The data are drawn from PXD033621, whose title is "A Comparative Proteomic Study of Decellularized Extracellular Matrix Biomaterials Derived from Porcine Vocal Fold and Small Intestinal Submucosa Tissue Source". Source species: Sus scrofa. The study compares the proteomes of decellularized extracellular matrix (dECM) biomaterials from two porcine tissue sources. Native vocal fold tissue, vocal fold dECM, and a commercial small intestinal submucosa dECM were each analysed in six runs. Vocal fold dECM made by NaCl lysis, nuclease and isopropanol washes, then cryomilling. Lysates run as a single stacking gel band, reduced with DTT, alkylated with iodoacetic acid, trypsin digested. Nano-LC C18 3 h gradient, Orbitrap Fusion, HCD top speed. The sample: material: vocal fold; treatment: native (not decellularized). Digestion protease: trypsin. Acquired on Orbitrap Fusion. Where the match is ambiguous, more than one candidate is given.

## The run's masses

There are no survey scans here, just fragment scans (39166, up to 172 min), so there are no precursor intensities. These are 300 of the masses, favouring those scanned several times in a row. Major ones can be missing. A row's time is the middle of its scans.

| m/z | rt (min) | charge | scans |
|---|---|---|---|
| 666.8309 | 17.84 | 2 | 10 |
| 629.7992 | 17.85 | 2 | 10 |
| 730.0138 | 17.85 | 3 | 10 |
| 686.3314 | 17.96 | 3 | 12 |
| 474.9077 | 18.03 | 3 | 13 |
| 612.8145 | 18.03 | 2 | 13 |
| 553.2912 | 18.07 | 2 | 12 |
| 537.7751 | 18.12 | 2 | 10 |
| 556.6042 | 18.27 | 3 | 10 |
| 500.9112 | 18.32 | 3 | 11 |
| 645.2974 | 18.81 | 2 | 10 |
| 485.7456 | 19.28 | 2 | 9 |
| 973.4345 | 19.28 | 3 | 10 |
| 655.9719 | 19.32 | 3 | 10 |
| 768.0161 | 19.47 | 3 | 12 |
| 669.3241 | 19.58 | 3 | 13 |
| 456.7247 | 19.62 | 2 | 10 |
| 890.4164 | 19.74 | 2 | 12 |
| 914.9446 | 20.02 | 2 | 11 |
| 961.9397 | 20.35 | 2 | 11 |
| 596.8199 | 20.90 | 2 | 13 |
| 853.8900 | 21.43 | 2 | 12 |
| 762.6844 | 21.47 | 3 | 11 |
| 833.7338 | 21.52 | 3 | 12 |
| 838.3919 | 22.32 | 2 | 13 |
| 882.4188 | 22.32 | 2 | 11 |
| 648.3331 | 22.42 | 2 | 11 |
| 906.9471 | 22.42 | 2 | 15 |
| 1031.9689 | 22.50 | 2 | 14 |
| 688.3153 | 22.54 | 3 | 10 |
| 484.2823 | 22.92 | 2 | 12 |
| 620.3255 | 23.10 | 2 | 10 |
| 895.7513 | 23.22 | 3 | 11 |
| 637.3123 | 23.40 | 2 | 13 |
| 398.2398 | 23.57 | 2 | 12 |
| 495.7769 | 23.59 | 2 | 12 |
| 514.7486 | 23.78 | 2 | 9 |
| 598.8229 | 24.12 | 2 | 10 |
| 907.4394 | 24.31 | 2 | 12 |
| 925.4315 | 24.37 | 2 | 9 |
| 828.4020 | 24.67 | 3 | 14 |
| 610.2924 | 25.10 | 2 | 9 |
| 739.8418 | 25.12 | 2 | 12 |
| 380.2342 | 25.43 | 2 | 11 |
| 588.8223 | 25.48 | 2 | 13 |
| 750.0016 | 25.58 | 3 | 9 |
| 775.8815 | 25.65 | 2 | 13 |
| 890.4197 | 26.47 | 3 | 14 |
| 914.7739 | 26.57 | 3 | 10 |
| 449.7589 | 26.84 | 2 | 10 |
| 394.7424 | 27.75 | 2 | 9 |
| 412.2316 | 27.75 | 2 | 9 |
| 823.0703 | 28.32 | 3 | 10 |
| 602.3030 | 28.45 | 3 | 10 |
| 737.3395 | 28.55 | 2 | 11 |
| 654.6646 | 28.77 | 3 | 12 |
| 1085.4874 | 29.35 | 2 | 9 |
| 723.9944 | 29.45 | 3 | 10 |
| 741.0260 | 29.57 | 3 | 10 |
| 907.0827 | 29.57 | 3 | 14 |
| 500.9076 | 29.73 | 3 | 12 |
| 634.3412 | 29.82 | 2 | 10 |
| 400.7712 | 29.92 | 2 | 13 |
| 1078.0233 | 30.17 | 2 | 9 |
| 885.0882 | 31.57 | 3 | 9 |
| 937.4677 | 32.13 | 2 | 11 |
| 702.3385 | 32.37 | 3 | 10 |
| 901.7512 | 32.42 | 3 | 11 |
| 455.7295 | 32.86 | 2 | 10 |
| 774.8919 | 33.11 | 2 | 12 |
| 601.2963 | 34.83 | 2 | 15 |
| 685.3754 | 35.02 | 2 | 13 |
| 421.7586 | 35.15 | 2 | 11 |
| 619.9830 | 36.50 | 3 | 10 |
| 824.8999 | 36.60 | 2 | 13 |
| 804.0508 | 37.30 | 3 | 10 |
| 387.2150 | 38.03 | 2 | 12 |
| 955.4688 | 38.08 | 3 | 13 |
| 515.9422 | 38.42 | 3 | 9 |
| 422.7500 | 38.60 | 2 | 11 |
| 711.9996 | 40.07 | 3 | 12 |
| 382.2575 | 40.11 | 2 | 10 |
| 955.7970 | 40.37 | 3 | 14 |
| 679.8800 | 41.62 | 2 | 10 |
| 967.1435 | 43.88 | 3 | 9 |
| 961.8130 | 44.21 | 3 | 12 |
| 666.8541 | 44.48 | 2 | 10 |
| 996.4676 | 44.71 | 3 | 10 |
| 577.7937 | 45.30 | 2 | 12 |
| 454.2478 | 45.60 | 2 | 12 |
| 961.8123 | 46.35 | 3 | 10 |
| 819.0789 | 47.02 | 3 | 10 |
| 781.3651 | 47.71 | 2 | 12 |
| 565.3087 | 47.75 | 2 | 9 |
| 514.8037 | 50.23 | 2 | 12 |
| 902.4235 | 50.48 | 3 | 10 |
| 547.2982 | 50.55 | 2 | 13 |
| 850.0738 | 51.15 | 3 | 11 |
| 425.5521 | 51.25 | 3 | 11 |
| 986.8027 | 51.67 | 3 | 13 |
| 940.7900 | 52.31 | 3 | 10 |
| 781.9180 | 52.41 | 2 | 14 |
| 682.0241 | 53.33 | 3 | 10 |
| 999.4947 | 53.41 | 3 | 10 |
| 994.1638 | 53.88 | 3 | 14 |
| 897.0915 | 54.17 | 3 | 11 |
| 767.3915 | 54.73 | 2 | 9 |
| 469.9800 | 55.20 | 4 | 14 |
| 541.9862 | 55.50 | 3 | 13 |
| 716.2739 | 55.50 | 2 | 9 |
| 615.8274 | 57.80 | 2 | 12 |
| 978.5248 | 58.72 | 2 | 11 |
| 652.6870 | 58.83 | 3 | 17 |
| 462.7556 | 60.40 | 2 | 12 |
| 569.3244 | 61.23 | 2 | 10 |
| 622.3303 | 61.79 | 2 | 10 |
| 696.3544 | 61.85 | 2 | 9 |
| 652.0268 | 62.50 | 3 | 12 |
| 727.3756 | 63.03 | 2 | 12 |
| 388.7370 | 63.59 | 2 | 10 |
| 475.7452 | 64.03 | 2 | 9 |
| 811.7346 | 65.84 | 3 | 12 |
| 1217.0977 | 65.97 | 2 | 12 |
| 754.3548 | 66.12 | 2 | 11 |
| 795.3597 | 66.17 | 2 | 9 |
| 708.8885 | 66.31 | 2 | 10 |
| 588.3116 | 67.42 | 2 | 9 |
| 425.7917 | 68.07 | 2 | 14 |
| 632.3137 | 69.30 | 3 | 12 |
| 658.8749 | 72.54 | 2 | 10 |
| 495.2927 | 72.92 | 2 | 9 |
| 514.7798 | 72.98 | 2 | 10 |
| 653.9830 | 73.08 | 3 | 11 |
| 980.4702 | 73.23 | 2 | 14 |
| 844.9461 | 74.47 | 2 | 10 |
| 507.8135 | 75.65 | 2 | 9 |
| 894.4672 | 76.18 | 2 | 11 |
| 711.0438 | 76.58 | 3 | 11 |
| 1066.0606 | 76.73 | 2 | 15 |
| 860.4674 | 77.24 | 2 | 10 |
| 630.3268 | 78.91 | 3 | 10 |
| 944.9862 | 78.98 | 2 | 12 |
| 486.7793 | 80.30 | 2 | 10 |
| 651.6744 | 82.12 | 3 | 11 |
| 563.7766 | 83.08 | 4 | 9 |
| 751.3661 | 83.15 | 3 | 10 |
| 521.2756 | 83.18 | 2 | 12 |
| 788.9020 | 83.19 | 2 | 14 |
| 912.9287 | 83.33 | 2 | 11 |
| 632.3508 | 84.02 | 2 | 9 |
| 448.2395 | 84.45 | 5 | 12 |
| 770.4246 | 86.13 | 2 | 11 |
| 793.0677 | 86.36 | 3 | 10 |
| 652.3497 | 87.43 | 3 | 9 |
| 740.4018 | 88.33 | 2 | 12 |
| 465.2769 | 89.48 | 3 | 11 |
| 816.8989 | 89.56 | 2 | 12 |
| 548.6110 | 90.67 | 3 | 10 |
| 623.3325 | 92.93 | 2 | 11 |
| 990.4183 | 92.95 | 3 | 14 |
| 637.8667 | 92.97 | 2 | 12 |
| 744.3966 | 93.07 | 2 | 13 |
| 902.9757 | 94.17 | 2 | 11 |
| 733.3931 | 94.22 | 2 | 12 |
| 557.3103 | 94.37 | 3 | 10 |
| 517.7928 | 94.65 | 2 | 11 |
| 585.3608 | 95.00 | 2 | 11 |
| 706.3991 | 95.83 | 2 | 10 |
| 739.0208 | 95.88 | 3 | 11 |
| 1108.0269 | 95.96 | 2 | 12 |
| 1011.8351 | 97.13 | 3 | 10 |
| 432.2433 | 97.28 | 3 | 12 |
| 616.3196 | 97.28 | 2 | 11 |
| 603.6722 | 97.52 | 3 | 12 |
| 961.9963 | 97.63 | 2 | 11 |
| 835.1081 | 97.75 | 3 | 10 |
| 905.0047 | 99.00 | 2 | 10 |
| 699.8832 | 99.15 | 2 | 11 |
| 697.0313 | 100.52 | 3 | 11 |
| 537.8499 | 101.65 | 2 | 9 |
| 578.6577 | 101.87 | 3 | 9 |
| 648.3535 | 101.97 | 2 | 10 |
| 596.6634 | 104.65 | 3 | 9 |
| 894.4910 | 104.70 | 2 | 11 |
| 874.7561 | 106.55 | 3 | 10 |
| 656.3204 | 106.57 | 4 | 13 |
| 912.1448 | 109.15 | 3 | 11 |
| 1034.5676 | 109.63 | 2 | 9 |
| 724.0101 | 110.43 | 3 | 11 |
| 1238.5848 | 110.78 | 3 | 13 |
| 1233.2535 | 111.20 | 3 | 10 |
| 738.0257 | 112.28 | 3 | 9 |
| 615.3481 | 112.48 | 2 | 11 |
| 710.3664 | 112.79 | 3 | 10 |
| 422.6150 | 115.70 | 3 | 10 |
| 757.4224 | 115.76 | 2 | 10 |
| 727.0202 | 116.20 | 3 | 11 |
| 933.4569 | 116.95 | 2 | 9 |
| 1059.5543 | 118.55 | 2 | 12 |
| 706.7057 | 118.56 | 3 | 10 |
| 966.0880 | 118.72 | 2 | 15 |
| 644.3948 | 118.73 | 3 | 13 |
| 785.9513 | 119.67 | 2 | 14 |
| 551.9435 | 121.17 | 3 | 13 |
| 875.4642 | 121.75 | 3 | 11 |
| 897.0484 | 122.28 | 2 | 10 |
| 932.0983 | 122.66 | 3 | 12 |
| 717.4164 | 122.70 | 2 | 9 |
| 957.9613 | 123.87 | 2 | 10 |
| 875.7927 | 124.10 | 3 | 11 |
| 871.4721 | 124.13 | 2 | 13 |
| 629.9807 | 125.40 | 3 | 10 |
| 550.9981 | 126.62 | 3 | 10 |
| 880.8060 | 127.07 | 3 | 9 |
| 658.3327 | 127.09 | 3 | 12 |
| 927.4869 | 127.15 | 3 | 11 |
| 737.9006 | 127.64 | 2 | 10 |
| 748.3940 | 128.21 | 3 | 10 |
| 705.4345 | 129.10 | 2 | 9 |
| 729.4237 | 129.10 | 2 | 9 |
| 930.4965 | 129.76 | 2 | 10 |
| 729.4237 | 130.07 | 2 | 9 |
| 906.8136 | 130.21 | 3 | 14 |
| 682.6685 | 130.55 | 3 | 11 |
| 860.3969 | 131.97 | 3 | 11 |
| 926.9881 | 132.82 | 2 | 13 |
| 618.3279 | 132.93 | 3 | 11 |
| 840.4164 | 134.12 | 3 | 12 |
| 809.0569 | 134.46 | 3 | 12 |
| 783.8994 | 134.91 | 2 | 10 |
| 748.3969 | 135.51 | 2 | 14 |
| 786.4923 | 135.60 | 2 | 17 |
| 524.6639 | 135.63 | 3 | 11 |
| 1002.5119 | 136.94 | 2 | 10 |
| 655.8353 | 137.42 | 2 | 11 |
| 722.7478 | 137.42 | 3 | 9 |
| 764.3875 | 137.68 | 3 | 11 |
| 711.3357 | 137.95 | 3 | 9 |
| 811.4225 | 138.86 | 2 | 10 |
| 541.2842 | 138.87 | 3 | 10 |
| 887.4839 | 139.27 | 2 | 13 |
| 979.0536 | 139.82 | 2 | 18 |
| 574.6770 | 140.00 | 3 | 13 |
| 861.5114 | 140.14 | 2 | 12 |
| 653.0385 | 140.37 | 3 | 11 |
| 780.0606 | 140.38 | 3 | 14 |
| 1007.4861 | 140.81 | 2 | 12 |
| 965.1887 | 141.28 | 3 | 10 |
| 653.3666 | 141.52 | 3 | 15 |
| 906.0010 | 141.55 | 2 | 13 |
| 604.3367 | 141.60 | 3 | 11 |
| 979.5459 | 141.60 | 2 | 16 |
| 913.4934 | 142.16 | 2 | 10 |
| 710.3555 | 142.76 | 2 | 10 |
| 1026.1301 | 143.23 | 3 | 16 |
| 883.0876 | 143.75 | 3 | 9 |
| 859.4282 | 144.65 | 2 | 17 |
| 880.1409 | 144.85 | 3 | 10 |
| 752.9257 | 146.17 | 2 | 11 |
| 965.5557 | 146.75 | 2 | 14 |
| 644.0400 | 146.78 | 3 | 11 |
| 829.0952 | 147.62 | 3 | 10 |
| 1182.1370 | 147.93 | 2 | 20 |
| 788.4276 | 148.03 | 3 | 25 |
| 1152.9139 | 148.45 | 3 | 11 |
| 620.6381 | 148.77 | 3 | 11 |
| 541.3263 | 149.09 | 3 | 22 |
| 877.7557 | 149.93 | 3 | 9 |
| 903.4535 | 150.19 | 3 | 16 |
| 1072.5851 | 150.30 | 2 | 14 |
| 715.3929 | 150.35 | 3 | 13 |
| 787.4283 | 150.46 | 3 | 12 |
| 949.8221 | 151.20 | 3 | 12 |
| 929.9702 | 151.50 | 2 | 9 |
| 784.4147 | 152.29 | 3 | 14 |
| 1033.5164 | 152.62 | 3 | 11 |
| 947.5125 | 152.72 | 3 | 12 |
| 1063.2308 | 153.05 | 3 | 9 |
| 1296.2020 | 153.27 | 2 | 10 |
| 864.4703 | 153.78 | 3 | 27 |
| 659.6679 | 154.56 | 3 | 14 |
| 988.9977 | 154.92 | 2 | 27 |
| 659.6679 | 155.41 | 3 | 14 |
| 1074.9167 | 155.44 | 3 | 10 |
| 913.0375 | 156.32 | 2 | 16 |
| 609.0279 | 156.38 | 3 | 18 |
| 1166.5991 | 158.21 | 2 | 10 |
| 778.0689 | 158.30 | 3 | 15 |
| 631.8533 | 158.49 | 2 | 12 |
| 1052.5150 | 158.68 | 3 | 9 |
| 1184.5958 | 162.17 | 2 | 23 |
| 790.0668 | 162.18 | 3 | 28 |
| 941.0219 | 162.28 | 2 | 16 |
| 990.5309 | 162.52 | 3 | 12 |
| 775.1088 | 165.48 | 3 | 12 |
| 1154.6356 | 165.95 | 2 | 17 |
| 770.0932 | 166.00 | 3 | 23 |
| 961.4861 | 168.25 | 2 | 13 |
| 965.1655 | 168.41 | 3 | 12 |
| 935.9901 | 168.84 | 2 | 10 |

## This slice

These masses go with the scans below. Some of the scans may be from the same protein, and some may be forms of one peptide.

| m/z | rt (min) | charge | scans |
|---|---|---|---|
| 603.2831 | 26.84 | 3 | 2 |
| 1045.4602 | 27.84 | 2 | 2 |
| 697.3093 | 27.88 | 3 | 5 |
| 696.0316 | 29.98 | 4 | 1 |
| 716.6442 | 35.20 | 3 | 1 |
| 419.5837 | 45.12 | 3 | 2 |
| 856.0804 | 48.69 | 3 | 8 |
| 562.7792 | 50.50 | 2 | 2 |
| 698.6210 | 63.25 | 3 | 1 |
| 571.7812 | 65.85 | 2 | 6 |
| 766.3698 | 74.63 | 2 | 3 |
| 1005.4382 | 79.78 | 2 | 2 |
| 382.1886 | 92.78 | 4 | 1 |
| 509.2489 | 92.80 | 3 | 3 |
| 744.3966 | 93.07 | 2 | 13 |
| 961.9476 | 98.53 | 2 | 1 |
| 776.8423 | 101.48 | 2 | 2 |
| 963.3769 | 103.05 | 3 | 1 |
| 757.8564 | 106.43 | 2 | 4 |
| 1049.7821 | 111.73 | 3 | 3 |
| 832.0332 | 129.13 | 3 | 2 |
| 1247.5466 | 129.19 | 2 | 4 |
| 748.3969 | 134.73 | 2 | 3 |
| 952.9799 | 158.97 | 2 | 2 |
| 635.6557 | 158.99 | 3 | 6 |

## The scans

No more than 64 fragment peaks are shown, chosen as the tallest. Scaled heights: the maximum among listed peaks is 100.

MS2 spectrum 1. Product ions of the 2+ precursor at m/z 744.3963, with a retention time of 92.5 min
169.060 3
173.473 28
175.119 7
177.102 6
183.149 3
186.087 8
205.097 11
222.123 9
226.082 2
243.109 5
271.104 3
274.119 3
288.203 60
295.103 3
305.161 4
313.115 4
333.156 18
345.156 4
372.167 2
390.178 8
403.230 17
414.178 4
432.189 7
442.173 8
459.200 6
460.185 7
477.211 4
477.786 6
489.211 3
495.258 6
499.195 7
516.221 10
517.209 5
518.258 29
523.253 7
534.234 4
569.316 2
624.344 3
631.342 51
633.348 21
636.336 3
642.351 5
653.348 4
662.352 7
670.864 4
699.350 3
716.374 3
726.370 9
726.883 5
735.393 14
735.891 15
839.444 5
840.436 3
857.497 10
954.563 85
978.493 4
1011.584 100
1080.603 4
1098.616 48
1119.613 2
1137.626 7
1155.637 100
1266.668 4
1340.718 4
Interpreted peaks:
m/z 175.119: y1
m/z 177.102: a2
m/z 186.087: int(GQ)
m/z 205.097: b2
m/z 243.109: int(GQG)
m/z 288.203: y2
m/z 305.161: a3
m/z 333.156: b3
m/z 372.167: b4-H2O
m/z 390.178: b4
m/z 403.230: y3
m/z 459.200: b5-H2O
m/z 460.185: b5-NH3
m/z 477.211: b5
m/z 477.786: y8²⁺
m/z 516.221: b6-H2O
m/z 517.209: b6-NH3
m/z 518.258: y4
m/z 534.234: b6
m/z 569.316: y11-H2O²⁺
m/z 631.342: y5
m/z 633.348: y12-H2O²⁺
m/z 642.351: y12²⁺
m/z 662.352: y13-NH3²⁺
m/z 670.864: y13²⁺
m/z 735.393: prec-H2O²⁺
m/z 735.891: prec-H2O²⁺+i
m/z 839.444: b9-H2O
m/z 954.563: y8
m/z 1011.584: y9
m/z 1080.603: y10-H2O
m/z 1098.616: y10
m/z 1137.626: y11-H2O
m/z 1155.637: y11
m/z 1266.668: y12-NH3
m/z 1340.718: y13
Suggested sequence: FGQGSGPILLDDLR
Assignment confidence: 99%
Source protein: Scavenger receptor cysteine-rich domain-containing protein DMBT1 (DMBT1, Q4A3R3)

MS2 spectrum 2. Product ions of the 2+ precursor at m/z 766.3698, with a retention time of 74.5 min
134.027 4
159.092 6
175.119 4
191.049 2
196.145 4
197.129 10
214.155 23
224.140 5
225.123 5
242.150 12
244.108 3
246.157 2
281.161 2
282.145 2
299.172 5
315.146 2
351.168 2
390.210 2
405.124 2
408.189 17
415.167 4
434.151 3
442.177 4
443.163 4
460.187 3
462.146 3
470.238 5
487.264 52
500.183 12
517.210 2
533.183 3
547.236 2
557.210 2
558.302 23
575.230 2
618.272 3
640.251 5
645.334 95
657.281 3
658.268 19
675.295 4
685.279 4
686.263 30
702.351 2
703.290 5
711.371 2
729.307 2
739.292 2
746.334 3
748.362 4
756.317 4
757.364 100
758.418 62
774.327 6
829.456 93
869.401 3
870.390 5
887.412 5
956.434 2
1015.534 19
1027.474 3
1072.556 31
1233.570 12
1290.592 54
Interpreted peaks:
m/z 159.092: W immonium
m/z 175.119: y1
m/z 214.155: a2
m/z 224.140: b2-H2O
m/z 225.123: b2-NH3
m/z 242.150: b2
m/z 244.108: int(GW)
m/z 246.157: y2
m/z 281.161: b3-H2O
m/z 282.145: b3-NH3
m/z 299.172: b3
m/z 315.146: int(GWA)
m/z 390.210: y4
m/z 405.124: int(C[Carboxymethyl]GW)
m/z 442.177: b4-H2O
m/z 443.163: b4-NH3
m/z 460.187: b4
m/z 462.146: int(GC[Carboxymethyl]GW)
m/z 470.238: y5-NH3
m/z 487.264: y5
m/z 500.183: b5-NH3
m/z 517.210: b5
m/z 558.302: y6
m/z 645.334: y7
m/z 675.295: a6
m/z 685.279: b6-H2O
m/z 686.263: b6-NH3
m/z 703.290: b6
m/z 746.334: a7
m/z 756.317: b7-H2O
m/z 757.364: prec-H2O²⁺
m/z 758.418: y8
m/z 774.327: b7
m/z 829.456: y9
m/z 869.401: b8-H2O
m/z 870.390: b8-NH3
m/z 887.412: b8
m/z 956.434: b9-H2O
m/z 1015.534: y10
m/z 1027.474: b10-H2O
m/z 1072.556: y11
m/z 1233.570: y12
m/z 1290.592: y13
Suggested sequence: QLGC[Carboxymethyl]GWAISAPGSAR
Assignment confidence: 99%
Source protein: a variant or close relative of Scavenger receptor cysteine-rich domain-containing protein DMBT1 (DMBT1, Q4A3R3)

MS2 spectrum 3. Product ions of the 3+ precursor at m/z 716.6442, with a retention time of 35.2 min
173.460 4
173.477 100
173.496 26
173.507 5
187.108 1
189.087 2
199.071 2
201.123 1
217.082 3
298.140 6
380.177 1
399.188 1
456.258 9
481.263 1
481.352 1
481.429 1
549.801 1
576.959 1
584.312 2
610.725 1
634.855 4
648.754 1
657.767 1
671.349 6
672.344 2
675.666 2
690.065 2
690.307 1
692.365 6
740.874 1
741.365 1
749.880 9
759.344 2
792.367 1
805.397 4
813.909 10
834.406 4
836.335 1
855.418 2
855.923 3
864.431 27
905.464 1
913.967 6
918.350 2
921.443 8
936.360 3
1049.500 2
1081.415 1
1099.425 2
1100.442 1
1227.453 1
Interpreted peaks:
m/z 456.258: y4
m/z 584.312: y5
m/z 648.754: b11-H2O²⁺
m/z 657.767: b11²⁺
m/z 671.349: y6
m/z 834.406: y7
m/z 918.350: b8-H2O
m/z 921.443: y8
m/z 936.360: b8
m/z 1049.500: y9
m/z 1081.415: b9-H2O
m/z 1099.425: b9
Suggested sequence: SGC[Carboxymethyl]VK[Carboxymethyl]DETYQSYSQPSPR
Assignment confidence: 35%
Source protein: Scavenger receptor cysteine-rich domain-containing protein DMBT1 (DMBT1, Q4A3R3), if the peptide is right

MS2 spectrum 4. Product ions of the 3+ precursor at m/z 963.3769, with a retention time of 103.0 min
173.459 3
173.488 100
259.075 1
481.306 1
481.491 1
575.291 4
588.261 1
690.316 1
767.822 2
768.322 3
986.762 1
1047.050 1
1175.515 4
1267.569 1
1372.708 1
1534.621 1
Interpreted peaks:
m/z 575.291: y5
m/z 588.261: y10²⁺
m/z 690.316: y6
m/z 767.822: y13²⁺
m/z 768.322: y13²⁺+i
m/z 1175.515: y10
m/z 1534.621: y13
Suggested sequence: SQC[Carboxymethyl]C[Carboxymethyl]SSLGAAWGSPC[Carboxymethyl]TPC[Carboxymethyl]QVDPIC[Carboxymethyl]GK
Assignment confidence: 60%
Source protein: Fibrillin-1 (FBN1, Q9TV36), if the peptide is right

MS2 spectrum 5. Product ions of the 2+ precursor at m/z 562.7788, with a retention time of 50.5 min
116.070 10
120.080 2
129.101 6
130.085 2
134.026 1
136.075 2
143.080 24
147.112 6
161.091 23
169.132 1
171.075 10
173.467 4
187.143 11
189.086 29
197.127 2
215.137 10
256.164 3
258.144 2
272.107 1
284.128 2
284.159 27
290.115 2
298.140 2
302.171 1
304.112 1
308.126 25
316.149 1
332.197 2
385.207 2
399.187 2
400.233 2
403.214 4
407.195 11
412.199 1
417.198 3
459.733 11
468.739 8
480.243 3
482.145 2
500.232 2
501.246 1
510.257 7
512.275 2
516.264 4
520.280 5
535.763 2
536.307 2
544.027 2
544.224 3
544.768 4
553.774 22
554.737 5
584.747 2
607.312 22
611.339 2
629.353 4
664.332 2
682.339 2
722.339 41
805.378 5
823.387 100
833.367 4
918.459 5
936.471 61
Interpreted peaks:
m/z 129.101: y1-H2O
m/z 130.085: y1-NH3
m/z 147.112: y1
m/z 161.091: a2
m/z 171.075: b2-H2O
m/z 187.143: int(TL-CO)
m/z 189.086: b2
m/z 197.127: int(TL-H2O)
m/z 215.137: int(TL)
m/z 284.159: b3-H2O
m/z 290.115: y2-H2O
m/z 298.140: int(DSL-H2O)
m/z 302.171: b3
m/z 304.112: int(TDS)
m/z 308.126: y2
m/z 316.149: int(DSL)
m/z 385.207: b4-H2O
m/z 403.214: b4
m/z 407.195: y3
m/z 412.199: y7²⁺
m/z 417.198: int(LTDS)
m/z 459.733: y8-H2O²⁺
m/z 468.739: y8²⁺
m/z 500.232: b5-H2O
m/z 510.257: y9-H2O²⁺
m/z 520.280: y4
m/z 553.774: prec-H2O²⁺
m/z 607.312: y5
m/z 722.339: y6
m/z 805.378: y7-H2O
m/z 823.387: y7
m/z 918.459: y8-H2O
m/z 936.471: y8
Suggested sequence: STLTDSLVC[Carboxymethyl]K
Assignment confidence: 99%
Source protein: Elongation factor 2 (A0A8D1M3L4)

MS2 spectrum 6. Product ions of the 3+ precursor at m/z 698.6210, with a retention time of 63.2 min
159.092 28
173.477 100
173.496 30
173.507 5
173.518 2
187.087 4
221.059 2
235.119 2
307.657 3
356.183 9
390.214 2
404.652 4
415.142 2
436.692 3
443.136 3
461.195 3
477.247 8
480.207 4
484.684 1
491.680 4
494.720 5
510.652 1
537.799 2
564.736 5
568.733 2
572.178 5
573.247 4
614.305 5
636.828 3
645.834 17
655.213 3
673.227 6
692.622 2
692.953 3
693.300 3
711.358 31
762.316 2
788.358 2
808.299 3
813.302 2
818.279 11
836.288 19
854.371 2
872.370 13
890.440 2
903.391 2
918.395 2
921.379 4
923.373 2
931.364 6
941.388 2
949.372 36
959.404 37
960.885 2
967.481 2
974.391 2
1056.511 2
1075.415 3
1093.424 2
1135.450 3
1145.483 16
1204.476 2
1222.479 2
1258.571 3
Interpreted peaks:
m/z 159.092: W immonium
m/z 221.059: a2
m/z 235.119: int(PH)
m/z 307.657: y5²⁺
m/z 356.183: y6²⁺
m/z 390.214: y3
m/z 415.142: a4
m/z 436.692: y7²⁺
m/z 443.136: b4
m/z 477.247: y4
m/z 480.207: y8²⁺
m/z 564.736: y9-NH3²⁺
m/z 572.178: b5
m/z 573.247: y9²⁺
m/z 614.305: y5
m/z 655.213: b6-H2O
m/z 673.227: b6
m/z 692.622: prec-H2O³⁺
m/z 692.953: prec-NH3³⁺
m/z 711.358: y6
m/z 808.299: a7
m/z 818.279: b7-H2O
m/z 836.288: b7
m/z 854.371: y7-H2O
m/z 872.370: y7
m/z 921.379: a8
m/z 931.364: b8-H2O
m/z 941.388: y8-H2O
m/z 949.372: b8
m/z 959.404: y8
m/z 1135.450: b9
m/z 1145.483: y9
m/z 1204.476: b10-H2O
m/z 1222.479: b10
m/z 1258.571: y10
Suggested sequence: C[Carboxymethyl]SGHETYLWSC[Carboxymethyl]PHSGWK
Assignment confidence: 99%
Source protein: Scavenger receptor cysteine-rich domain-containing protein DMBT1 (DMBT1, Q4A3R3)

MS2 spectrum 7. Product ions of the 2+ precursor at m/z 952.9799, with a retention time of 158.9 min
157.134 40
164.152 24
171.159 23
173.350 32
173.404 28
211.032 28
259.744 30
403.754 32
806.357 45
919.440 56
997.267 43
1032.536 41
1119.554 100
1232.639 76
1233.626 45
Interpreted peaks:
m/z 157.134: a2
m/z 806.357: y7
m/z 919.440: y8
m/z 1032.536: y9
m/z 1119.554: y10
m/z 1232.639: y11
Suggested sequence: AIVDC[Carboxymethyl]IISIIEENAESK
Assignment confidence: 90%
Source protein: Coatomer subunit gamma (A0A8D0RMQ5)

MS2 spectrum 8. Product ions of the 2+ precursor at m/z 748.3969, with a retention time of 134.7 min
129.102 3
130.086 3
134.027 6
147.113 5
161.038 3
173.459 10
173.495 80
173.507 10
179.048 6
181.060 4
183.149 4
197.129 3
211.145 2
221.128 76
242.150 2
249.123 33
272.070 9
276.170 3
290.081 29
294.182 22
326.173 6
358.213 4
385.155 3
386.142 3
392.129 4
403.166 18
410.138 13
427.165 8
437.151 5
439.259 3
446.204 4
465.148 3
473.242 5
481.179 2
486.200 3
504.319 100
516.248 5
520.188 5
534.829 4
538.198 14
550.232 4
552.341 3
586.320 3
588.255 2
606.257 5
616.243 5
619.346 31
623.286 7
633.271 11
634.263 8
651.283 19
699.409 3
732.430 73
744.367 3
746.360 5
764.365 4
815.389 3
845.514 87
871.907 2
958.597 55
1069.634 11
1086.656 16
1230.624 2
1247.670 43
Interpreted peaks:
m/z 129.102: y1-H2O
m/z 130.086: y1-NH3
m/z 147.113: y1
m/z 183.149: int(PI-CO)
m/z 211.145: int(PI)
m/z 221.128: a2
m/z 242.150: int(QL)
m/z 249.123: b2
m/z 276.170: y2-H2O
m/z 290.081: int(C[Carboxymethyl]Q)
m/z 294.182: y2
m/z 326.173: int(LDP)
m/z 358.213: int(PIF)
m/z 392.129: b3-H2O
m/z 403.166: int(C[Carboxymethyl]QL)
m/z 410.138: b3
m/z 437.151: int(FC[Carboxymethyl]Q)
m/z 439.259: int(ILDP)
m/z 473.242: int(DPIF)
m/z 504.319: y4
m/z 516.248: int(C[Carboxymethyl]QLI)
m/z 520.188: b4-H2O
m/z 534.829: y9-H2O²⁺
m/z 538.198: b4
m/z 550.232: int(FC[Carboxymethyl]QL)
m/z 619.346: y5
m/z 623.286: a5
m/z 633.271: b5-H2O
m/z 651.283: b5
m/z 732.430: y6
m/z 746.360: b6-H2O
m/z 764.365: b6
m/z 845.514: y7
m/z 958.597: y8
m/z 1069.634: y9-NH3
m/z 1086.656: y9
m/z 1247.670: y10
Suggested sequence: TFC[Carboxymethyl]QLILDPIFK
Assignment confidence: 99%
Source protein: Elongation factor 2 (A0A8D1M3L4)

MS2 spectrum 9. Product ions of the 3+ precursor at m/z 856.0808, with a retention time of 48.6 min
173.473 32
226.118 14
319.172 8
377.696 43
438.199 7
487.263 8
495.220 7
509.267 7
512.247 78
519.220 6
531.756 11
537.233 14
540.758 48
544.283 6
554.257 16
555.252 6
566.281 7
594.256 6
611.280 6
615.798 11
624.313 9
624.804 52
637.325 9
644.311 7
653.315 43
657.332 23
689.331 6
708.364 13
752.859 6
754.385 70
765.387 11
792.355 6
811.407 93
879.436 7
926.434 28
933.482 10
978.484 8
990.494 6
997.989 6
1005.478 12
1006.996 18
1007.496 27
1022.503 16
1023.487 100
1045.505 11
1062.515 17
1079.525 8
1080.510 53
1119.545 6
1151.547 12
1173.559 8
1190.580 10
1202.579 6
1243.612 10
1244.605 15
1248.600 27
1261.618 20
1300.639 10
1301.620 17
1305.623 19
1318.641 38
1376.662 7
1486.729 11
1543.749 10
Interpreted peaks: none made
Suggested sequence: unknown

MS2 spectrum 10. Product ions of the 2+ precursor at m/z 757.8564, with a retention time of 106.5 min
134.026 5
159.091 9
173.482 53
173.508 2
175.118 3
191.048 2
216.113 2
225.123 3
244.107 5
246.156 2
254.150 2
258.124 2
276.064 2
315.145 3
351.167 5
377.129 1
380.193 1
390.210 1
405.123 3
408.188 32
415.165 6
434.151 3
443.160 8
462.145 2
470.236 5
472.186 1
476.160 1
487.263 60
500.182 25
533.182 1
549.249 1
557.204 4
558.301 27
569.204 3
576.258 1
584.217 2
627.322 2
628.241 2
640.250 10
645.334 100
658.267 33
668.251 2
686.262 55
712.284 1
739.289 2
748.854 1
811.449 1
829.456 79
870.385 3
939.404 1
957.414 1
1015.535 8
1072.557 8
Against scan 2, this peptide measures about 17.03 Da lighter. Shared peaks include that scan's y2, y4, y5, y6, y7, y9, y10 and y11. Shifted by that mass: that scan's b2 to 225.123, b4 to 443.160, b5 to 500.182, b6 to 686.262, b8 to 870.385.
Interpreted peaks:
m/z 159.091: W immonium
m/z 175.118: y1
m/z 216.113: int(GW-CO)
m/z 225.123: b2
m/z 244.107: int(GW)
m/z 246.156: y2
m/z 254.150: a3
m/z 258.124: int(WA)
m/z 276.064: int(GC[Carboxymethyl]G)
m/z 315.145: int(GWA)
m/z 390.210: y4
m/z 405.123: int(C[Carboxymethyl]GW)
m/z 415.165: a4
m/z 443.160: b4
m/z 462.145: int(GC[Carboxymethyl]GW)
m/z 470.236: y5-NH3
m/z 472.186: a5
m/z 476.160: int(C[Carboxymethyl]GWA)
m/z 487.263: y5
m/z 500.182: b5
m/z 558.301: y6
m/z 627.322: y7-H2O
m/z 645.334: y7
m/z 658.267: a6
m/z 668.251: b6-H2O
m/z 686.262: b6
m/z 739.289: b7-H2O
m/z 748.854: prec-H2O²⁺
m/z 811.449: y9-H2O
m/z 829.456: y9
m/z 870.385: b8
m/z 939.404: b9-H2O
m/z 957.414: b9
m/z 1015.535: y10
m/z 1072.557: y11
Suggested sequence: [Gln->pyro-Glu]-QLGC[Carboxymethyl]GWAISAPGSAR
Assignment confidence: 99%
Source protein: a variant or close relative of Scavenger receptor cysteine-rich domain-containing protein DMBT1 (DMBT1, Q4A3R3)

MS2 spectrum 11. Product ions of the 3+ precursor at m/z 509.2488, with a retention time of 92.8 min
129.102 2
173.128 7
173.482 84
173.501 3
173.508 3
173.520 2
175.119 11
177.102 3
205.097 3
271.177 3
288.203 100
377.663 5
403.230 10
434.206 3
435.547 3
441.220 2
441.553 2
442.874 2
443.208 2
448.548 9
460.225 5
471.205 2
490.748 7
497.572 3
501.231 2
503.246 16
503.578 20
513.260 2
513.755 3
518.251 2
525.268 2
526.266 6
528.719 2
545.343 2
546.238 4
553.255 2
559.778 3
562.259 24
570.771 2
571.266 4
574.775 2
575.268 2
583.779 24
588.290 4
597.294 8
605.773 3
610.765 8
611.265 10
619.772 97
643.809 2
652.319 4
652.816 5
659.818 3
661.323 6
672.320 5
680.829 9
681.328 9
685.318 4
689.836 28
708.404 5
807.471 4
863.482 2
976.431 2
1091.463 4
Relative to scan 1, the neutral mass is about 37.95 Da heavier. Shared peaks include that scan's b2, y1, y2 and y3. Moved by the same mass, divided by the ion's charge: scan 1's y12²⁺ to 661.323, y13²⁺ to 689.836.
Interpreted peaks:
m/z 175.119: y1
m/z 177.102: a2
m/z 205.097: b2
m/z 271.177: y2-NH3
m/z 288.203: y2
m/z 403.230: y3
m/z 441.220: y12³⁺
m/z 441.553: y12³⁺+i
m/z 460.225: y13³⁺
m/z 503.246: prec-H2O³⁺
m/z 503.578: prec-NH3³⁺
m/z 525.268: y9²⁺
m/z 559.778: y10-H2O²⁺
m/z 588.290: y11-H2O²⁺
m/z 597.294: y11²⁺
m/z 652.319: y12-H2O²⁺
m/z 652.816: y12-NH3²⁺
m/z 661.323: y12²⁺
m/z 680.829: y13-H2O²⁺
m/z 681.328: y13-NH3²⁺
m/z 689.836: y13²⁺
Suggested sequence: FGQGSGPILLDDLR with a calcium ion in place of two protons (+37.947 Da); the site is not settled
Assignment confidence: 90%
Source protein: Scavenger receptor cysteine-rich domain-containing protein DMBT1 (DMBT1, Q4A3R3)

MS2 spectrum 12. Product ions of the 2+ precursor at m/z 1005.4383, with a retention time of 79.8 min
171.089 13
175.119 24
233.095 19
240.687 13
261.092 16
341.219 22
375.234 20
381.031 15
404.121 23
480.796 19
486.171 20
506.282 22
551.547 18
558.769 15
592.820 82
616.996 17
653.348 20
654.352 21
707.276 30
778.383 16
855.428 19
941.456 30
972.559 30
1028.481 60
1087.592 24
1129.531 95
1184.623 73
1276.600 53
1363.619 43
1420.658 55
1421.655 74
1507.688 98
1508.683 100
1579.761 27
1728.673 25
Interpreted peaks:
m/z 175.119: y1
m/z 233.095: a2
m/z 261.092: b2
m/z 375.234: y3
m/z 404.121: int(C[Carboxymethyl]NGA)
m/z 486.171: b5-NH3
m/z 506.282: y4
m/z 653.348: y5
m/z 941.456: y8
m/z 1028.481: y9
m/z 1129.531: y10
m/z 1276.600: y11
m/z 1363.619: y12
m/z 1420.658: y13
m/z 1421.655: y13+i
m/z 1507.688: y14
m/z 1508.683: y14+i
Suggested sequence: VC[Carboxymethyl]NGASGSFTSSSNFMSIR
Assignment confidence: 99%
Source protein: Scavenger receptor cysteine-rich domain-containing protein DMBT1 (DMBT1, Q4A3R3)

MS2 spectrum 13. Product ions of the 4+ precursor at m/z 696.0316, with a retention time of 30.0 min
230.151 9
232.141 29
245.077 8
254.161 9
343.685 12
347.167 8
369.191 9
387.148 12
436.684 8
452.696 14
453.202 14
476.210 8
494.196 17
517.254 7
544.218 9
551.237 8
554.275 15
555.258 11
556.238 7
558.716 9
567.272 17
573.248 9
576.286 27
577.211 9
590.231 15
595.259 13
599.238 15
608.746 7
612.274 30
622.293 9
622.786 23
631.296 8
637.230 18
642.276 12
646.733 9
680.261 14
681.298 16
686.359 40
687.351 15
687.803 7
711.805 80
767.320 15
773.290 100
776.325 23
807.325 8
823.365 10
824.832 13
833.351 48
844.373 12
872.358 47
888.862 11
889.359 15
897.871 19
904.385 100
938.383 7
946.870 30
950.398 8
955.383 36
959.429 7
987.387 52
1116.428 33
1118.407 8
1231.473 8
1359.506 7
Interpreted peaks:
m/z 230.151: int(TK)
m/z 232.141: y2
m/z 245.077: int(DE)
m/z 254.161: b2
m/z 347.167: y3
m/z 369.191: b3
m/z 387.148: b7²⁺
m/z 436.684: b8²⁺
m/z 452.696: y8²⁺
m/z 453.202: y8²⁺+i
m/z 476.210: y4
m/z 494.196: b9²⁺
m/z 555.258: b5
m/z 558.716: b10²⁺
m/z 567.272: y10²⁺
m/z 612.274: b6
m/z 622.293: y11-H2O²⁺
m/z 622.786: y11-NH3²⁺
m/z 631.296: y11²⁺
m/z 637.230: y5
m/z 680.261: b12²⁺
m/z 711.805: y12²⁺
m/z 767.320: y13-H2O²⁺
m/z 773.290: b7
m/z 776.325: y13²⁺
m/z 807.325: y7
m/z 824.832: y14-NH3²⁺
m/z 833.351: y14²⁺
m/z 872.358: b8
m/z 888.862: y15-H2O²⁺
m/z 889.359: y15-NH3²⁺
m/z 897.871: y15²⁺
m/z 904.385: y8
m/z 946.870: y16-NH3²⁺
m/z 955.383: y16²⁺
m/z 987.387: b9
m/z 1116.428: b10
m/z 1359.506: b12
Suggested sequence: RPDGEGC[Carboxymethyl]VDENEC[Carboxymethyl]QTKPGIC[Carboxymethyl]EN[Deamidated]GR
Assignment confidence: 99%
Source protein: Fibrillin-1 (FBN1, Q9TV36)

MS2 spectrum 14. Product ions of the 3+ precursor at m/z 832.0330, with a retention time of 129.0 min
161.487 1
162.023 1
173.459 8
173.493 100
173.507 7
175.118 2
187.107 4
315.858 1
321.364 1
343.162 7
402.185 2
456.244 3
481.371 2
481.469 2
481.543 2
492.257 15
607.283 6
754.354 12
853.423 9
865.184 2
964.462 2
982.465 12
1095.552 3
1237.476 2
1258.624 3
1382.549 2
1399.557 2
Interpreted peaks:
m/z 175.118: y1
m/z 187.107: a2
m/z 343.162: b3
m/z 456.244: b4
m/z 492.257: y4
m/z 607.283: y5
m/z 754.354: y6
m/z 853.423: y7
m/z 964.462: y8-H2O
m/z 982.465: y8
m/z 1095.552: y9
m/z 1258.624: y10
m/z 1399.557: b12
Suggested sequence: DVQLEGGC[Carboxymethyl]NFDYIEVFDGPYR
Assignment confidence: 99%
Source protein: a variant or close relative of Scavenger receptor cysteine-rich domain-containing protein DMBT1 (DMBT1, Q4A3R3)

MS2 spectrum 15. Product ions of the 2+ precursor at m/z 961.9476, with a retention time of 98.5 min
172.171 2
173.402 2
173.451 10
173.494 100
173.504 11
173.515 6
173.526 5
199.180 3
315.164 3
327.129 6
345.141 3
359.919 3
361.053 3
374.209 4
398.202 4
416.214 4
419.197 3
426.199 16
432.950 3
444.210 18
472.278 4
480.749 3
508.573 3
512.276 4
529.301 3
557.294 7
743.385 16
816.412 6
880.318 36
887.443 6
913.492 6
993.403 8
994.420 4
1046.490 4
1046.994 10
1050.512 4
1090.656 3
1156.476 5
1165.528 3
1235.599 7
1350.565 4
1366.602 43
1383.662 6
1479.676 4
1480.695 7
Interpreted peaks:
m/z 327.129: b4-H2O
m/z 345.141: b4
m/z 374.209: int(PLY)
m/z 416.214: a5
m/z 426.199: b5-H2O
m/z 444.210: b5
m/z 529.301: a6
m/z 557.294: b6
m/z 880.318: y7
m/z 993.403: y8
m/z 1156.476: y9
m/z 1366.602: y11
m/z 1479.676: y12
Suggested sequence: AGDTVIPLYIPQC[Carboxymethyl]GEC[Carboxymethyl]K
Assignment confidence: 90%
Source protein: a variant or close relative of alcohol dehydrogenase (ADH1C, A0A5G2QDU0)
Another precursor seems to contribute: LLSNLFANYAGADTPVEK (2+), giving y4 472.278, y8 816.412, y9 887.443, y10 1050.512, y12 1235.599

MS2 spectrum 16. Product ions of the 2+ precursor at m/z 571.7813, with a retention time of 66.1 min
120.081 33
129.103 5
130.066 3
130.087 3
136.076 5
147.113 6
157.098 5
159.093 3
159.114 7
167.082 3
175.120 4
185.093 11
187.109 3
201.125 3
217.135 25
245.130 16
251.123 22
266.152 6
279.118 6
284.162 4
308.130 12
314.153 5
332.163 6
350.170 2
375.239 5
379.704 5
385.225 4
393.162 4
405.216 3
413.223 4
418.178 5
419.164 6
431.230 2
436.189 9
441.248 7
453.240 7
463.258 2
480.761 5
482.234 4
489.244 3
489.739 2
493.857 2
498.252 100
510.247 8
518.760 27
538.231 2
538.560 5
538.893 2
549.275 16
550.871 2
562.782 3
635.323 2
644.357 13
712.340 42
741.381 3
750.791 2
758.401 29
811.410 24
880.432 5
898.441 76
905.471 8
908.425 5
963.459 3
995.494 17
Interpreted peaks:
m/z 120.081: F immonium
m/z 129.103: y1-H2O
m/z 130.087: y1-NH3
m/z 136.076: Y immonium
m/z 147.113: y1
m/z 157.098: int(PS-CO)
m/z 159.114: int(SV-CO)
m/z 167.082: int(PS-H2O)
m/z 185.093: int(PS)
m/z 187.109: int(SV)
m/z 217.135: a2
m/z 245.130: b2
m/z 266.152: int(PSV-H2O)
m/z 284.162: int(PSV)
m/z 308.130: y2
m/z 314.153: b3-H2O
m/z 332.163: b3
m/z 405.216: int(YLQ)
m/z 413.223: b4-H2O
m/z 418.178: y3-H2O
m/z 419.164: y3-NH3
m/z 431.230: b4
m/z 436.189: y3
m/z 463.258: int(SVYL)
m/z 489.244: y8-H2O²⁺
m/z 489.739: y8-NH3²⁺
m/z 498.252: y8²⁺
m/z 549.275: y4
m/z 562.782: prec-H2O²⁺
m/z 712.340: y5
m/z 811.410: y6
m/z 880.432: y7-H2O
m/z 898.441: y7
m/z 995.494: y8
Suggested sequence: FPSVYLQC[Carboxymethyl]K
Assignment confidence: 99%
Source protein: Scavenger receptor cysteine-rich domain-containing protein DMBT1 (DMBT1, Q4A3R3)

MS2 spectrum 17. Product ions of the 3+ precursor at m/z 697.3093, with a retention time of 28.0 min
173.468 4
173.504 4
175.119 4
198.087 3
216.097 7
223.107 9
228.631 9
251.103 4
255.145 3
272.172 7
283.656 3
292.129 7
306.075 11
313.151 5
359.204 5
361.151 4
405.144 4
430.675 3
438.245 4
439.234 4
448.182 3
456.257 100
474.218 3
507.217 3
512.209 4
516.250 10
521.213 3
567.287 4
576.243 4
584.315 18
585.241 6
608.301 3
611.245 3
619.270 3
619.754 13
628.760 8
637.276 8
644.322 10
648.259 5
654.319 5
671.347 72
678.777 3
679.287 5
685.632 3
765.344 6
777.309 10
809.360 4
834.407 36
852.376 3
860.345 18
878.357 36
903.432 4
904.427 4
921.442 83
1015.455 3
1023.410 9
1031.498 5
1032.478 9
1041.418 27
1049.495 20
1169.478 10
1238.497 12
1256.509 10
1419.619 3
Interpreted peaks:
m/z 175.119: y1
m/z 198.087: int(QS-H2O)
m/z 216.097: int(QS)
m/z 223.107: int(SY-CO)
m/z 228.631: y4²⁺
m/z 251.103: int(SY)
m/z 255.145: y2-NH3
m/z 272.172: y2
m/z 283.656: y5-H2O²⁺
m/z 292.129: int(YQ)
m/z 306.075: b3
m/z 313.151: int(SQP)
m/z 359.204: y3
m/z 405.144: b4
m/z 430.675: b8-H2O²⁺
m/z 438.245: y4-H2O
m/z 439.234: y4-NH3
m/z 456.257: y4
m/z 474.218: int(KDET)
m/z 512.209: b9-H2O²⁺
m/z 516.250: y9-H2O²⁺
m/z 521.213: b9²⁺
m/z 567.287: y5-NH3
m/z 576.243: b10-H2O²⁺
m/z 584.315: y5
m/z 585.241: b10²⁺
m/z 619.754: b11-H2O²⁺
m/z 628.760: b11²⁺
m/z 654.319: y6-NH3
m/z 671.347: y6
m/z 777.309: b7
m/z 834.407: y7
m/z 860.345: b8-H2O
m/z 878.357: b8
m/z 903.432: y8-H2O
m/z 904.427: y8-H2O+i
m/z 921.442: y8
m/z 1023.410: b9-H2O
m/z 1031.498: y9-H2O
m/z 1032.478: y9-NH3
m/z 1041.418: b9
m/z 1049.495: y9
m/z 1169.478: b10
m/z 1238.497: b11-H2O
m/z 1256.509: b11
Suggested sequence: SGC[Carboxymethyl]VKDETYQSYSQPSPR
Assignment confidence: 99%
Source protein: Scavenger receptor cysteine-rich domain-containing protein DMBT1 (DMBT1, Q4A3R3)

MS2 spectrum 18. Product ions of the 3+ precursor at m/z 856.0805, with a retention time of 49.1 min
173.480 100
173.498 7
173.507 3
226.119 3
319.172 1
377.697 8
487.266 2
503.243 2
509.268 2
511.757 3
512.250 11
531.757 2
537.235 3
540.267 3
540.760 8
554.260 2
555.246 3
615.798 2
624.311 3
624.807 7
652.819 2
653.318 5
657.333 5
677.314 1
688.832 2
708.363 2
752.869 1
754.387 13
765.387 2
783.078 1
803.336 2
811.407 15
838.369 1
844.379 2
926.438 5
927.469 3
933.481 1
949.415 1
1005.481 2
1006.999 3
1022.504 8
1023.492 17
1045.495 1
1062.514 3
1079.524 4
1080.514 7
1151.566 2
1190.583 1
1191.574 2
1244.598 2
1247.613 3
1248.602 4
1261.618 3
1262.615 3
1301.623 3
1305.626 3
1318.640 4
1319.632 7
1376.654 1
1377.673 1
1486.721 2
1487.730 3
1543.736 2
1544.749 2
Interpreted peaks:
m/z 926.438: b11
m/z 933.481: y21²⁺
m/z 1005.481: b12-H2O
m/z 1023.492: b12
m/z 1080.514: b13
Suggested sequence: GDP[Oxidation]GISGTPGAPGLP[Oxidation]GPKGSVGGMGLP[Oxidation]GM
Assignment confidence: 25%
Source protein: a variant or close relative of Collagen type IV alpha 1 chain (COL4A1, A0A8D1P524), if the peptide is right

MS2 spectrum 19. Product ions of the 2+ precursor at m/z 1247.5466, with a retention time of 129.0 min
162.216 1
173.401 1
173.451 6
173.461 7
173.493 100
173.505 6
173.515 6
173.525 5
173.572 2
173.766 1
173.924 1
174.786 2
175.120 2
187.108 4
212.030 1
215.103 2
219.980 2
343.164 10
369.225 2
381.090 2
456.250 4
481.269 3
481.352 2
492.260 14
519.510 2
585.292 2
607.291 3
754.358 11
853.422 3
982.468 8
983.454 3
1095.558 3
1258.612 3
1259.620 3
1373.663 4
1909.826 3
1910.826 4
The same neutral mass as scan 14, at another charge and at about the same time. The peaks in common include scan 14's y1, y4, y5, y6, y7, y8, y9 and y10.
Interpreted peaks:
m/z 175.120: y1
m/z 187.108: a2
m/z 215.103: b2
m/z 343.164: b3
m/z 456.250: b4
m/z 492.260: y4
m/z 585.292: b5
m/z 607.291: y5
m/z 754.358: y6
m/z 853.422: y7
m/z 982.468: y8
m/z 1095.558: y9
m/z 1258.612: y10
m/z 1259.620: y10+i
m/z 1373.663: y11
m/z 1909.826: y16
m/z 1910.826: y16+i
Suggested sequence: DVQLEGGC[Carboxymethyl]NFDYIEVFDGPYR
Assignment confidence: 99%
Source protein: a variant or close relative of Scavenger receptor cysteine-rich domain-containing protein DMBT1 (DMBT1, Q4A3R3)

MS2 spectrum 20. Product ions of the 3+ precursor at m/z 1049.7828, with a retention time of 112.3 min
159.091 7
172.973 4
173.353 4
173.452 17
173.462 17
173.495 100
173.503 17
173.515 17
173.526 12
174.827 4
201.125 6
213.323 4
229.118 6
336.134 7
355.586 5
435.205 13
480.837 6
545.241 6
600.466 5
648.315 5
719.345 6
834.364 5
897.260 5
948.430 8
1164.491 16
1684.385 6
Interpreted peaks:
m/z 159.091: W immonium
m/z 201.125: a2
m/z 229.118: b2
m/z 336.134: y2
m/z 435.205: y3
m/z 648.315: y5
m/z 719.345: y6
m/z 834.364: y7
m/z 948.430: y8
m/z 1164.491: y10
Suggested sequence: VEVLYQGSWGTVC[Carboxymethyl]DDSWDTNDANVVC[Carboxymethyl]R
Assignment confidence: 90%
Source protein: Scavenger receptor cysteine-rich domain-containing protein DMBT1 (DMBT1, Q4A3R3)

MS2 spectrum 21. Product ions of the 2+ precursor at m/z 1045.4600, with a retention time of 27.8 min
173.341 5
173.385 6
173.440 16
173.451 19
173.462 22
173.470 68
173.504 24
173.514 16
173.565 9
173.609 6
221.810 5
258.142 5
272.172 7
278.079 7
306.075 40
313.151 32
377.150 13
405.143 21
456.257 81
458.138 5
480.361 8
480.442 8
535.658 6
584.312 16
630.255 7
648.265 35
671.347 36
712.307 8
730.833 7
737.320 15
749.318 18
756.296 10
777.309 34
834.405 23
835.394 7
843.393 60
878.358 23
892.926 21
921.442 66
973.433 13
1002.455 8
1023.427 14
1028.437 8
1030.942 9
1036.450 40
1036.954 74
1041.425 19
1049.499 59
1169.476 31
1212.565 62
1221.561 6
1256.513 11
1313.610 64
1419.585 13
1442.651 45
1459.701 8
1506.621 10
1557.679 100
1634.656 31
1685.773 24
Same neutral mass as scan 17, in a different charge state and at about the same time. Recurring here: that scan's b11, y2, y4, y5, y6, y7, y8 and y9.
Interpreted peaks:
m/z 272.172: y2
m/z 278.079: a3
m/z 306.075: b3
m/z 313.151: int(SQP)
m/z 377.150: a4
m/z 405.143: b4
m/z 456.257: y4
m/z 584.312: y5
m/z 630.255: b6-H2O
m/z 648.265: b6
m/z 671.347: y6
m/z 749.318: a7
m/z 777.309: b7
m/z 834.405: y7
m/z 843.393: y14²⁺
m/z 878.358: b8
m/z 892.926: y15²⁺
m/z 921.442: y8
m/z 973.433: y16²⁺
m/z 1036.450: prec-H2O²⁺
m/z 1036.954: prec-NH3²⁺
m/z 1041.425: b9
m/z 1049.499: y9
m/z 1169.476: b10
m/z 1212.565: y10
m/z 1256.513: b11
m/z 1313.610: y11
m/z 1419.585: b12
m/z 1442.651: y12
m/z 1557.679: y13
m/z 1634.656: b14
m/z 1685.773: y14
Suggested sequence: SGC[Carboxymethyl]VKDETYQSYSQPSPR
Assignment confidence: 99%
Source protein: Scavenger receptor cysteine-rich domain-containing protein DMBT1 (DMBT1, Q4A3R3)

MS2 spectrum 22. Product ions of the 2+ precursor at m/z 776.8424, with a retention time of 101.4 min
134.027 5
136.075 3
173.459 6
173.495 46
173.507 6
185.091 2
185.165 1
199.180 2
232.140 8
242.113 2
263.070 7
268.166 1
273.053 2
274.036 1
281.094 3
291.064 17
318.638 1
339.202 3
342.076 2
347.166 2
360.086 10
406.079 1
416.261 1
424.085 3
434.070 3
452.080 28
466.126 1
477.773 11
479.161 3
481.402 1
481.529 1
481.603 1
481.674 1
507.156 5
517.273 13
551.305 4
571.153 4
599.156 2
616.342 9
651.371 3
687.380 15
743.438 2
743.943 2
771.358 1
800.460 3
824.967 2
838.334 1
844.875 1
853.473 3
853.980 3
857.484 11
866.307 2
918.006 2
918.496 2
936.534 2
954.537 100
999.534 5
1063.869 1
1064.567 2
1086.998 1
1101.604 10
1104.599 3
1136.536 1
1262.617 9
Interpreted peaks:
m/z 134.027: a1
m/z 232.140: y2
m/z 263.070: a2
m/z 268.166: int(PGL)
m/z 273.053: b2-H2O
m/z 291.064: b2
m/z 339.202: int(PGLA)
m/z 347.166: y3
m/z 424.085: a3
m/z 434.070: b3-H2O
m/z 452.080: b3
m/z 477.773: y10²⁺
m/z 517.273: y5
m/z 551.305: y11²⁺
m/z 616.342: y6
m/z 687.380: y7
m/z 800.460: y8
m/z 857.484: y9
m/z 866.307: b7
m/z 936.534: y10-H2O
m/z 954.537: y10
m/z 1101.604: y11
m/z 1262.617: y12
Suggested sequence: C[Carboxymethyl]EC[Carboxymethyl]FPGLAVGLDGR
Assignment confidence: 99%
Source protein: Fibrillin-1 (FBN1, Q9TV36)

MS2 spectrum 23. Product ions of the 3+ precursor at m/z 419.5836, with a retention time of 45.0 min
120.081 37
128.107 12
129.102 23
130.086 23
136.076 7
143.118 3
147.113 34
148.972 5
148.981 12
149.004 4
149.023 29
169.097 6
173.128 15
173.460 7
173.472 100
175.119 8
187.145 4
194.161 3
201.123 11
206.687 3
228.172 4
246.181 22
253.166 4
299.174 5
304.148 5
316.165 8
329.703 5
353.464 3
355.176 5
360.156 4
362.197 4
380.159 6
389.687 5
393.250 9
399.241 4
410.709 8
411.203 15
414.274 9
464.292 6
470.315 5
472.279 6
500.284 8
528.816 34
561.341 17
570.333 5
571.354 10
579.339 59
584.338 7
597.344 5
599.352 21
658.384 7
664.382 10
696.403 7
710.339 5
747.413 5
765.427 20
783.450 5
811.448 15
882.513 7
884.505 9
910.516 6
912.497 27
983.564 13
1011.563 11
Interpreted peaks:
m/z 120.081: F immonium
m/z 129.102: y1-H2O
m/z 130.086: y1-NH3
m/z 147.113: y1
m/z 169.097: int(PA)
m/z 173.128: a2
m/z 201.123: b2
m/z 228.172: y2-H2O
m/z 246.181: y2
m/z 316.165: int(PAF)
m/z 329.703: y6²⁺
m/z 393.250: y3
m/z 464.292: y4
m/z 470.315: b4
m/z 472.279: y8²⁺
m/z 500.284: int(TLRE)
m/z 528.816: y9²⁺
m/z 561.341: y5
m/z 570.333: y10-H2O²⁺
m/z 571.354: a5
m/z 579.339: y10²⁺
m/z 599.352: b5
m/z 658.384: y6
m/z 696.403: b6
m/z 983.564: a9
m/z 1011.563: b9
Suggested sequence: VTLREPPAFVK
Assignment confidence: 99%
Source protein: Ig-like domain-containing protein (A0A5G2QM05)

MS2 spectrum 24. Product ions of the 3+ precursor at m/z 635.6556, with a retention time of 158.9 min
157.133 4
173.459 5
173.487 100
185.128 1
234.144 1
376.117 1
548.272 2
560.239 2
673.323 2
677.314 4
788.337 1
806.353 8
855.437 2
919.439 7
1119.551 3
Same neutral mass as scan 7, in a different charge state and at about the same time. Recurring here: that scan's y7, y8 and y10.
Interpreted peaks:
m/z 157.133: a2
m/z 185.128: b2
m/z 234.144: y2
m/z 376.117: int(VDC[Carboxymethyl])
m/z 548.272: y5
m/z 560.239: b5
m/z 673.323: b6
m/z 677.314: y6
m/z 788.337: y7-H2O
m/z 806.353: y7
m/z 855.437: b8-H2O
m/z 919.439: y8
m/z 1119.551: y10
Suggested sequence: AIVDC[Carboxymethyl]IISIIEENAESK
Assignment confidence: 99%
Source protein: Coatomer subunit gamma (A0A8D0RMQ5)

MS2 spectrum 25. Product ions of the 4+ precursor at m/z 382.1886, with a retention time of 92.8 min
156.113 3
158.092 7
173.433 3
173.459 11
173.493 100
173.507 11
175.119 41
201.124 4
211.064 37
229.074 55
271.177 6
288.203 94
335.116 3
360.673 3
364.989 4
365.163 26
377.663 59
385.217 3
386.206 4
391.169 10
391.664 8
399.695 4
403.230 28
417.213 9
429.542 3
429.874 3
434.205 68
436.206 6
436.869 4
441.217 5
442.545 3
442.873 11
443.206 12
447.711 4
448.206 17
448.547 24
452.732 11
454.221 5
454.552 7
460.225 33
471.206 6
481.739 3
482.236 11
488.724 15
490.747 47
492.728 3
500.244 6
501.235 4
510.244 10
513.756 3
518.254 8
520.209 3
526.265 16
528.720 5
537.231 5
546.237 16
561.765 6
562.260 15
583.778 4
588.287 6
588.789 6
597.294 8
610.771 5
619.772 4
Interpreted peaks:
m/z 158.092: y1-NH3
m/z 175.119: y1
m/z 271.177: y2-NH3
m/z 288.203: y2
m/z 385.217: y3-H2O
m/z 386.206: y3-NH3
m/z 403.230: y3
m/z 588.287: y11-H2O²⁺
m/z 588.789: y11-NH3²⁺
m/z 597.294: y11²⁺
Suggested sequence: FGQGSGPILLDDLR plus a calcium ion in place of two protons (+37.947 Da), site not determined
Assignment confidence: 40%
Source protein: Scavenger receptor cysteine-rich domain-containing protein DMBT1 (DMBT1, Q4A3R3), if the peptide is right

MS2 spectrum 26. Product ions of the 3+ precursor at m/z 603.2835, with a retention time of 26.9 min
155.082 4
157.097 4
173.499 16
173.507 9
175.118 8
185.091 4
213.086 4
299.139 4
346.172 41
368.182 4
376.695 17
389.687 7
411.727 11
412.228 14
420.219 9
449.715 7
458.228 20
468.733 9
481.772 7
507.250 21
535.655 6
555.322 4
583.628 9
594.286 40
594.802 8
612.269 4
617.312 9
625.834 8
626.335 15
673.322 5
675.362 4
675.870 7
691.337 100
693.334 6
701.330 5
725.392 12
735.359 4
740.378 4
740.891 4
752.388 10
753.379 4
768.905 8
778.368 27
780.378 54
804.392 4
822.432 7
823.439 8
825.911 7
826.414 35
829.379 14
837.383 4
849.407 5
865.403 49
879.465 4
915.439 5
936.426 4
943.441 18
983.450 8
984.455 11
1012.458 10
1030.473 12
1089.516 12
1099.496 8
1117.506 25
Interpreted peaks:
m/z 157.097: int(SP-CO)
m/z 175.118: y1
m/z 185.091: int(SP)
m/z 346.172: y7²⁺
m/z 389.687: y8²⁺
m/z 420.219: y4
m/z 507.250: y5
m/z 594.286: y6
m/z 617.312: b6
m/z 673.322: y7-H2O
m/z 691.337: y7
m/z 752.388: a7
m/z 778.368: y8
m/z 780.378: b7
m/z 865.403: y9
m/z 943.441: b8
m/z 1012.458: b9-H2O
m/z 1030.473: b9
m/z 1089.516: a10
m/z 1099.496: b10-H2O
m/z 1117.506: b10
Suggested sequence: AGFRANYYSSPSSGSTR
Assignment confidence: 99%
Source protein: Scavenger receptor cysteine-rich domain-containing protein DMBT1 (DMBT1, Q4A3R3)

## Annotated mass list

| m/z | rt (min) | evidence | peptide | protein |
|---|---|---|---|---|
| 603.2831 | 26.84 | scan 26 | AGFRANYYSSPSSGSTR | DMBT1 |
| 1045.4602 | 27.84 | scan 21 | SGC[Carboxymethyl]VKDETYQSYSQPSPR | DMBT1 |
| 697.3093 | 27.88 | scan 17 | SGC[Carboxymethyl]VKDETYQSYSQPSPR | DMBT1 |
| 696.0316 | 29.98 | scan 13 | RPDGEGC[Carboxymethyl]VDENEC[Carboxymethyl]QTKPGIC[Carboxymethyl]EN[Deamidated]GR | FBN1 |
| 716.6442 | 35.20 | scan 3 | SGC[Carboxymethyl]VK[Carboxymethyl]DETYQSYSQPSPR (only a guess) | DMBT1, if the peptide is right |
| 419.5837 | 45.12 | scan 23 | VTLREPPAFVK | Ig-like domain-containing protein (A0A5G2QM05) |
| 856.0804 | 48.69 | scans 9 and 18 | GDP[Oxidation]GISGTPGAPGLP[Oxidation]GPKGSVGGMGLP[Oxidation]GM (only a guess) | a variant or close relative of COL4A1, if the peptide is right |
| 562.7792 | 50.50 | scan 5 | STLTDSLVC[Carboxymethyl]K | Elongation factor 2 (A0A8D1M3L4) |
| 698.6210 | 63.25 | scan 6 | C[Carboxymethyl]SGHETYLWSC[Carboxymethyl]PHSGWK | DMBT1 |
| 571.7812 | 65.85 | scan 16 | FPSVYLQC[Carboxymethyl]K | DMBT1 |
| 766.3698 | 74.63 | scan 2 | QLGC[Carboxymethyl]GWAISAPGSAR | a variant or close relative of DMBT1 |
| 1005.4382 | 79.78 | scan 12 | VC[Carboxymethyl]NGASGSFTSSSNFMSIR | DMBT1 |
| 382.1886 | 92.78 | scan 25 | FGQGSGPILLDDLR, carrying a calcium ion in place of two protons (+37.947 Da) at an undetermined site (only a guess) | DMBT1, if the peptide is right |
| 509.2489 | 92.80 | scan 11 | FGQGSGPILLDDLR and a calcium ion in place of two protons (+37.947 Da), position not fixed by the fragments | DMBT1 |
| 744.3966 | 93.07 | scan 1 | FGQGSGPILLDDLR | DMBT1 |
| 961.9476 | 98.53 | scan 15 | AGDTVIPLYIPQC[Carboxymethyl]GEC[Carboxymethyl]K | a variant or close relative of ADH1C |
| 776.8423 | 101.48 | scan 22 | C[Carboxymethyl]EC[Carboxymethyl]FPGLAVGLDGR | FBN1 |
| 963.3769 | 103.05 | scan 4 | SQC[Carboxymethyl]C[Carboxymethyl]SSLGAAWGSPC[Carboxymethyl]TPC[Carboxymethyl]QVDPIC[Carboxymethyl]GK (uncertain) | FBN1, if the peptide is right |
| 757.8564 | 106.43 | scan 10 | [Gln->pyro-Glu]-QLGC[Carboxymethyl]GWAISAPGSAR | a variant or close relative of DMBT1 |
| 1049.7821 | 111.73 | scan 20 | VEVLYQGSWGTVC[Carboxymethyl]DDSWDTNDANVVC[Carboxymethyl]R | DMBT1 |
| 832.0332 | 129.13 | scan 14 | DVQLEGGC[Carboxymethyl]NFDYIEVFDGPYR | a variant or close relative of DMBT1 |
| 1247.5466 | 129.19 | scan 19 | DVQLEGGC[Carboxymethyl]NFDYIEVFDGPYR | a variant or close relative of DMBT1 |
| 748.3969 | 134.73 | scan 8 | TFC[Carboxymethyl]QLILDPIFK | Elongation factor 2 (A0A8D1M3L4) |
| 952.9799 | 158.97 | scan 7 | AIVDC[Carboxymethyl]IISIIEENAESK | Coatomer subunit gamma (A0A8D0RMQ5) |
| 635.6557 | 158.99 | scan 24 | AIVDC[Carboxymethyl]IISIIEENAESK | Coatomer subunit gamma (A0A8D0RMQ5) |

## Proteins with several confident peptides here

- Scans 1, 2, 6, 10, 11, 12, 14, 16, 17, 19, 20, 21 and 26: 9 peptides of Scavenger receptor cysteine-rich domain-containing protein DMBT1 (DMBT1, Q4A3R3) or of its close relatives. Scans 3 and 25 may belong here too.
- Scans 5 and 8: 2 peptides of Elongation factor 2 (A0A8D1M3L4). These scans cover residues 33-42 and 315-326 of its 885 residues.
- Scans 13 and 22: 2 peptides of Fibrillin-1 (FBN1, Q9TV36). These scans cover residues 637-650 and 2283-2306 of its 2871 residues. Scan 4 may belong here too.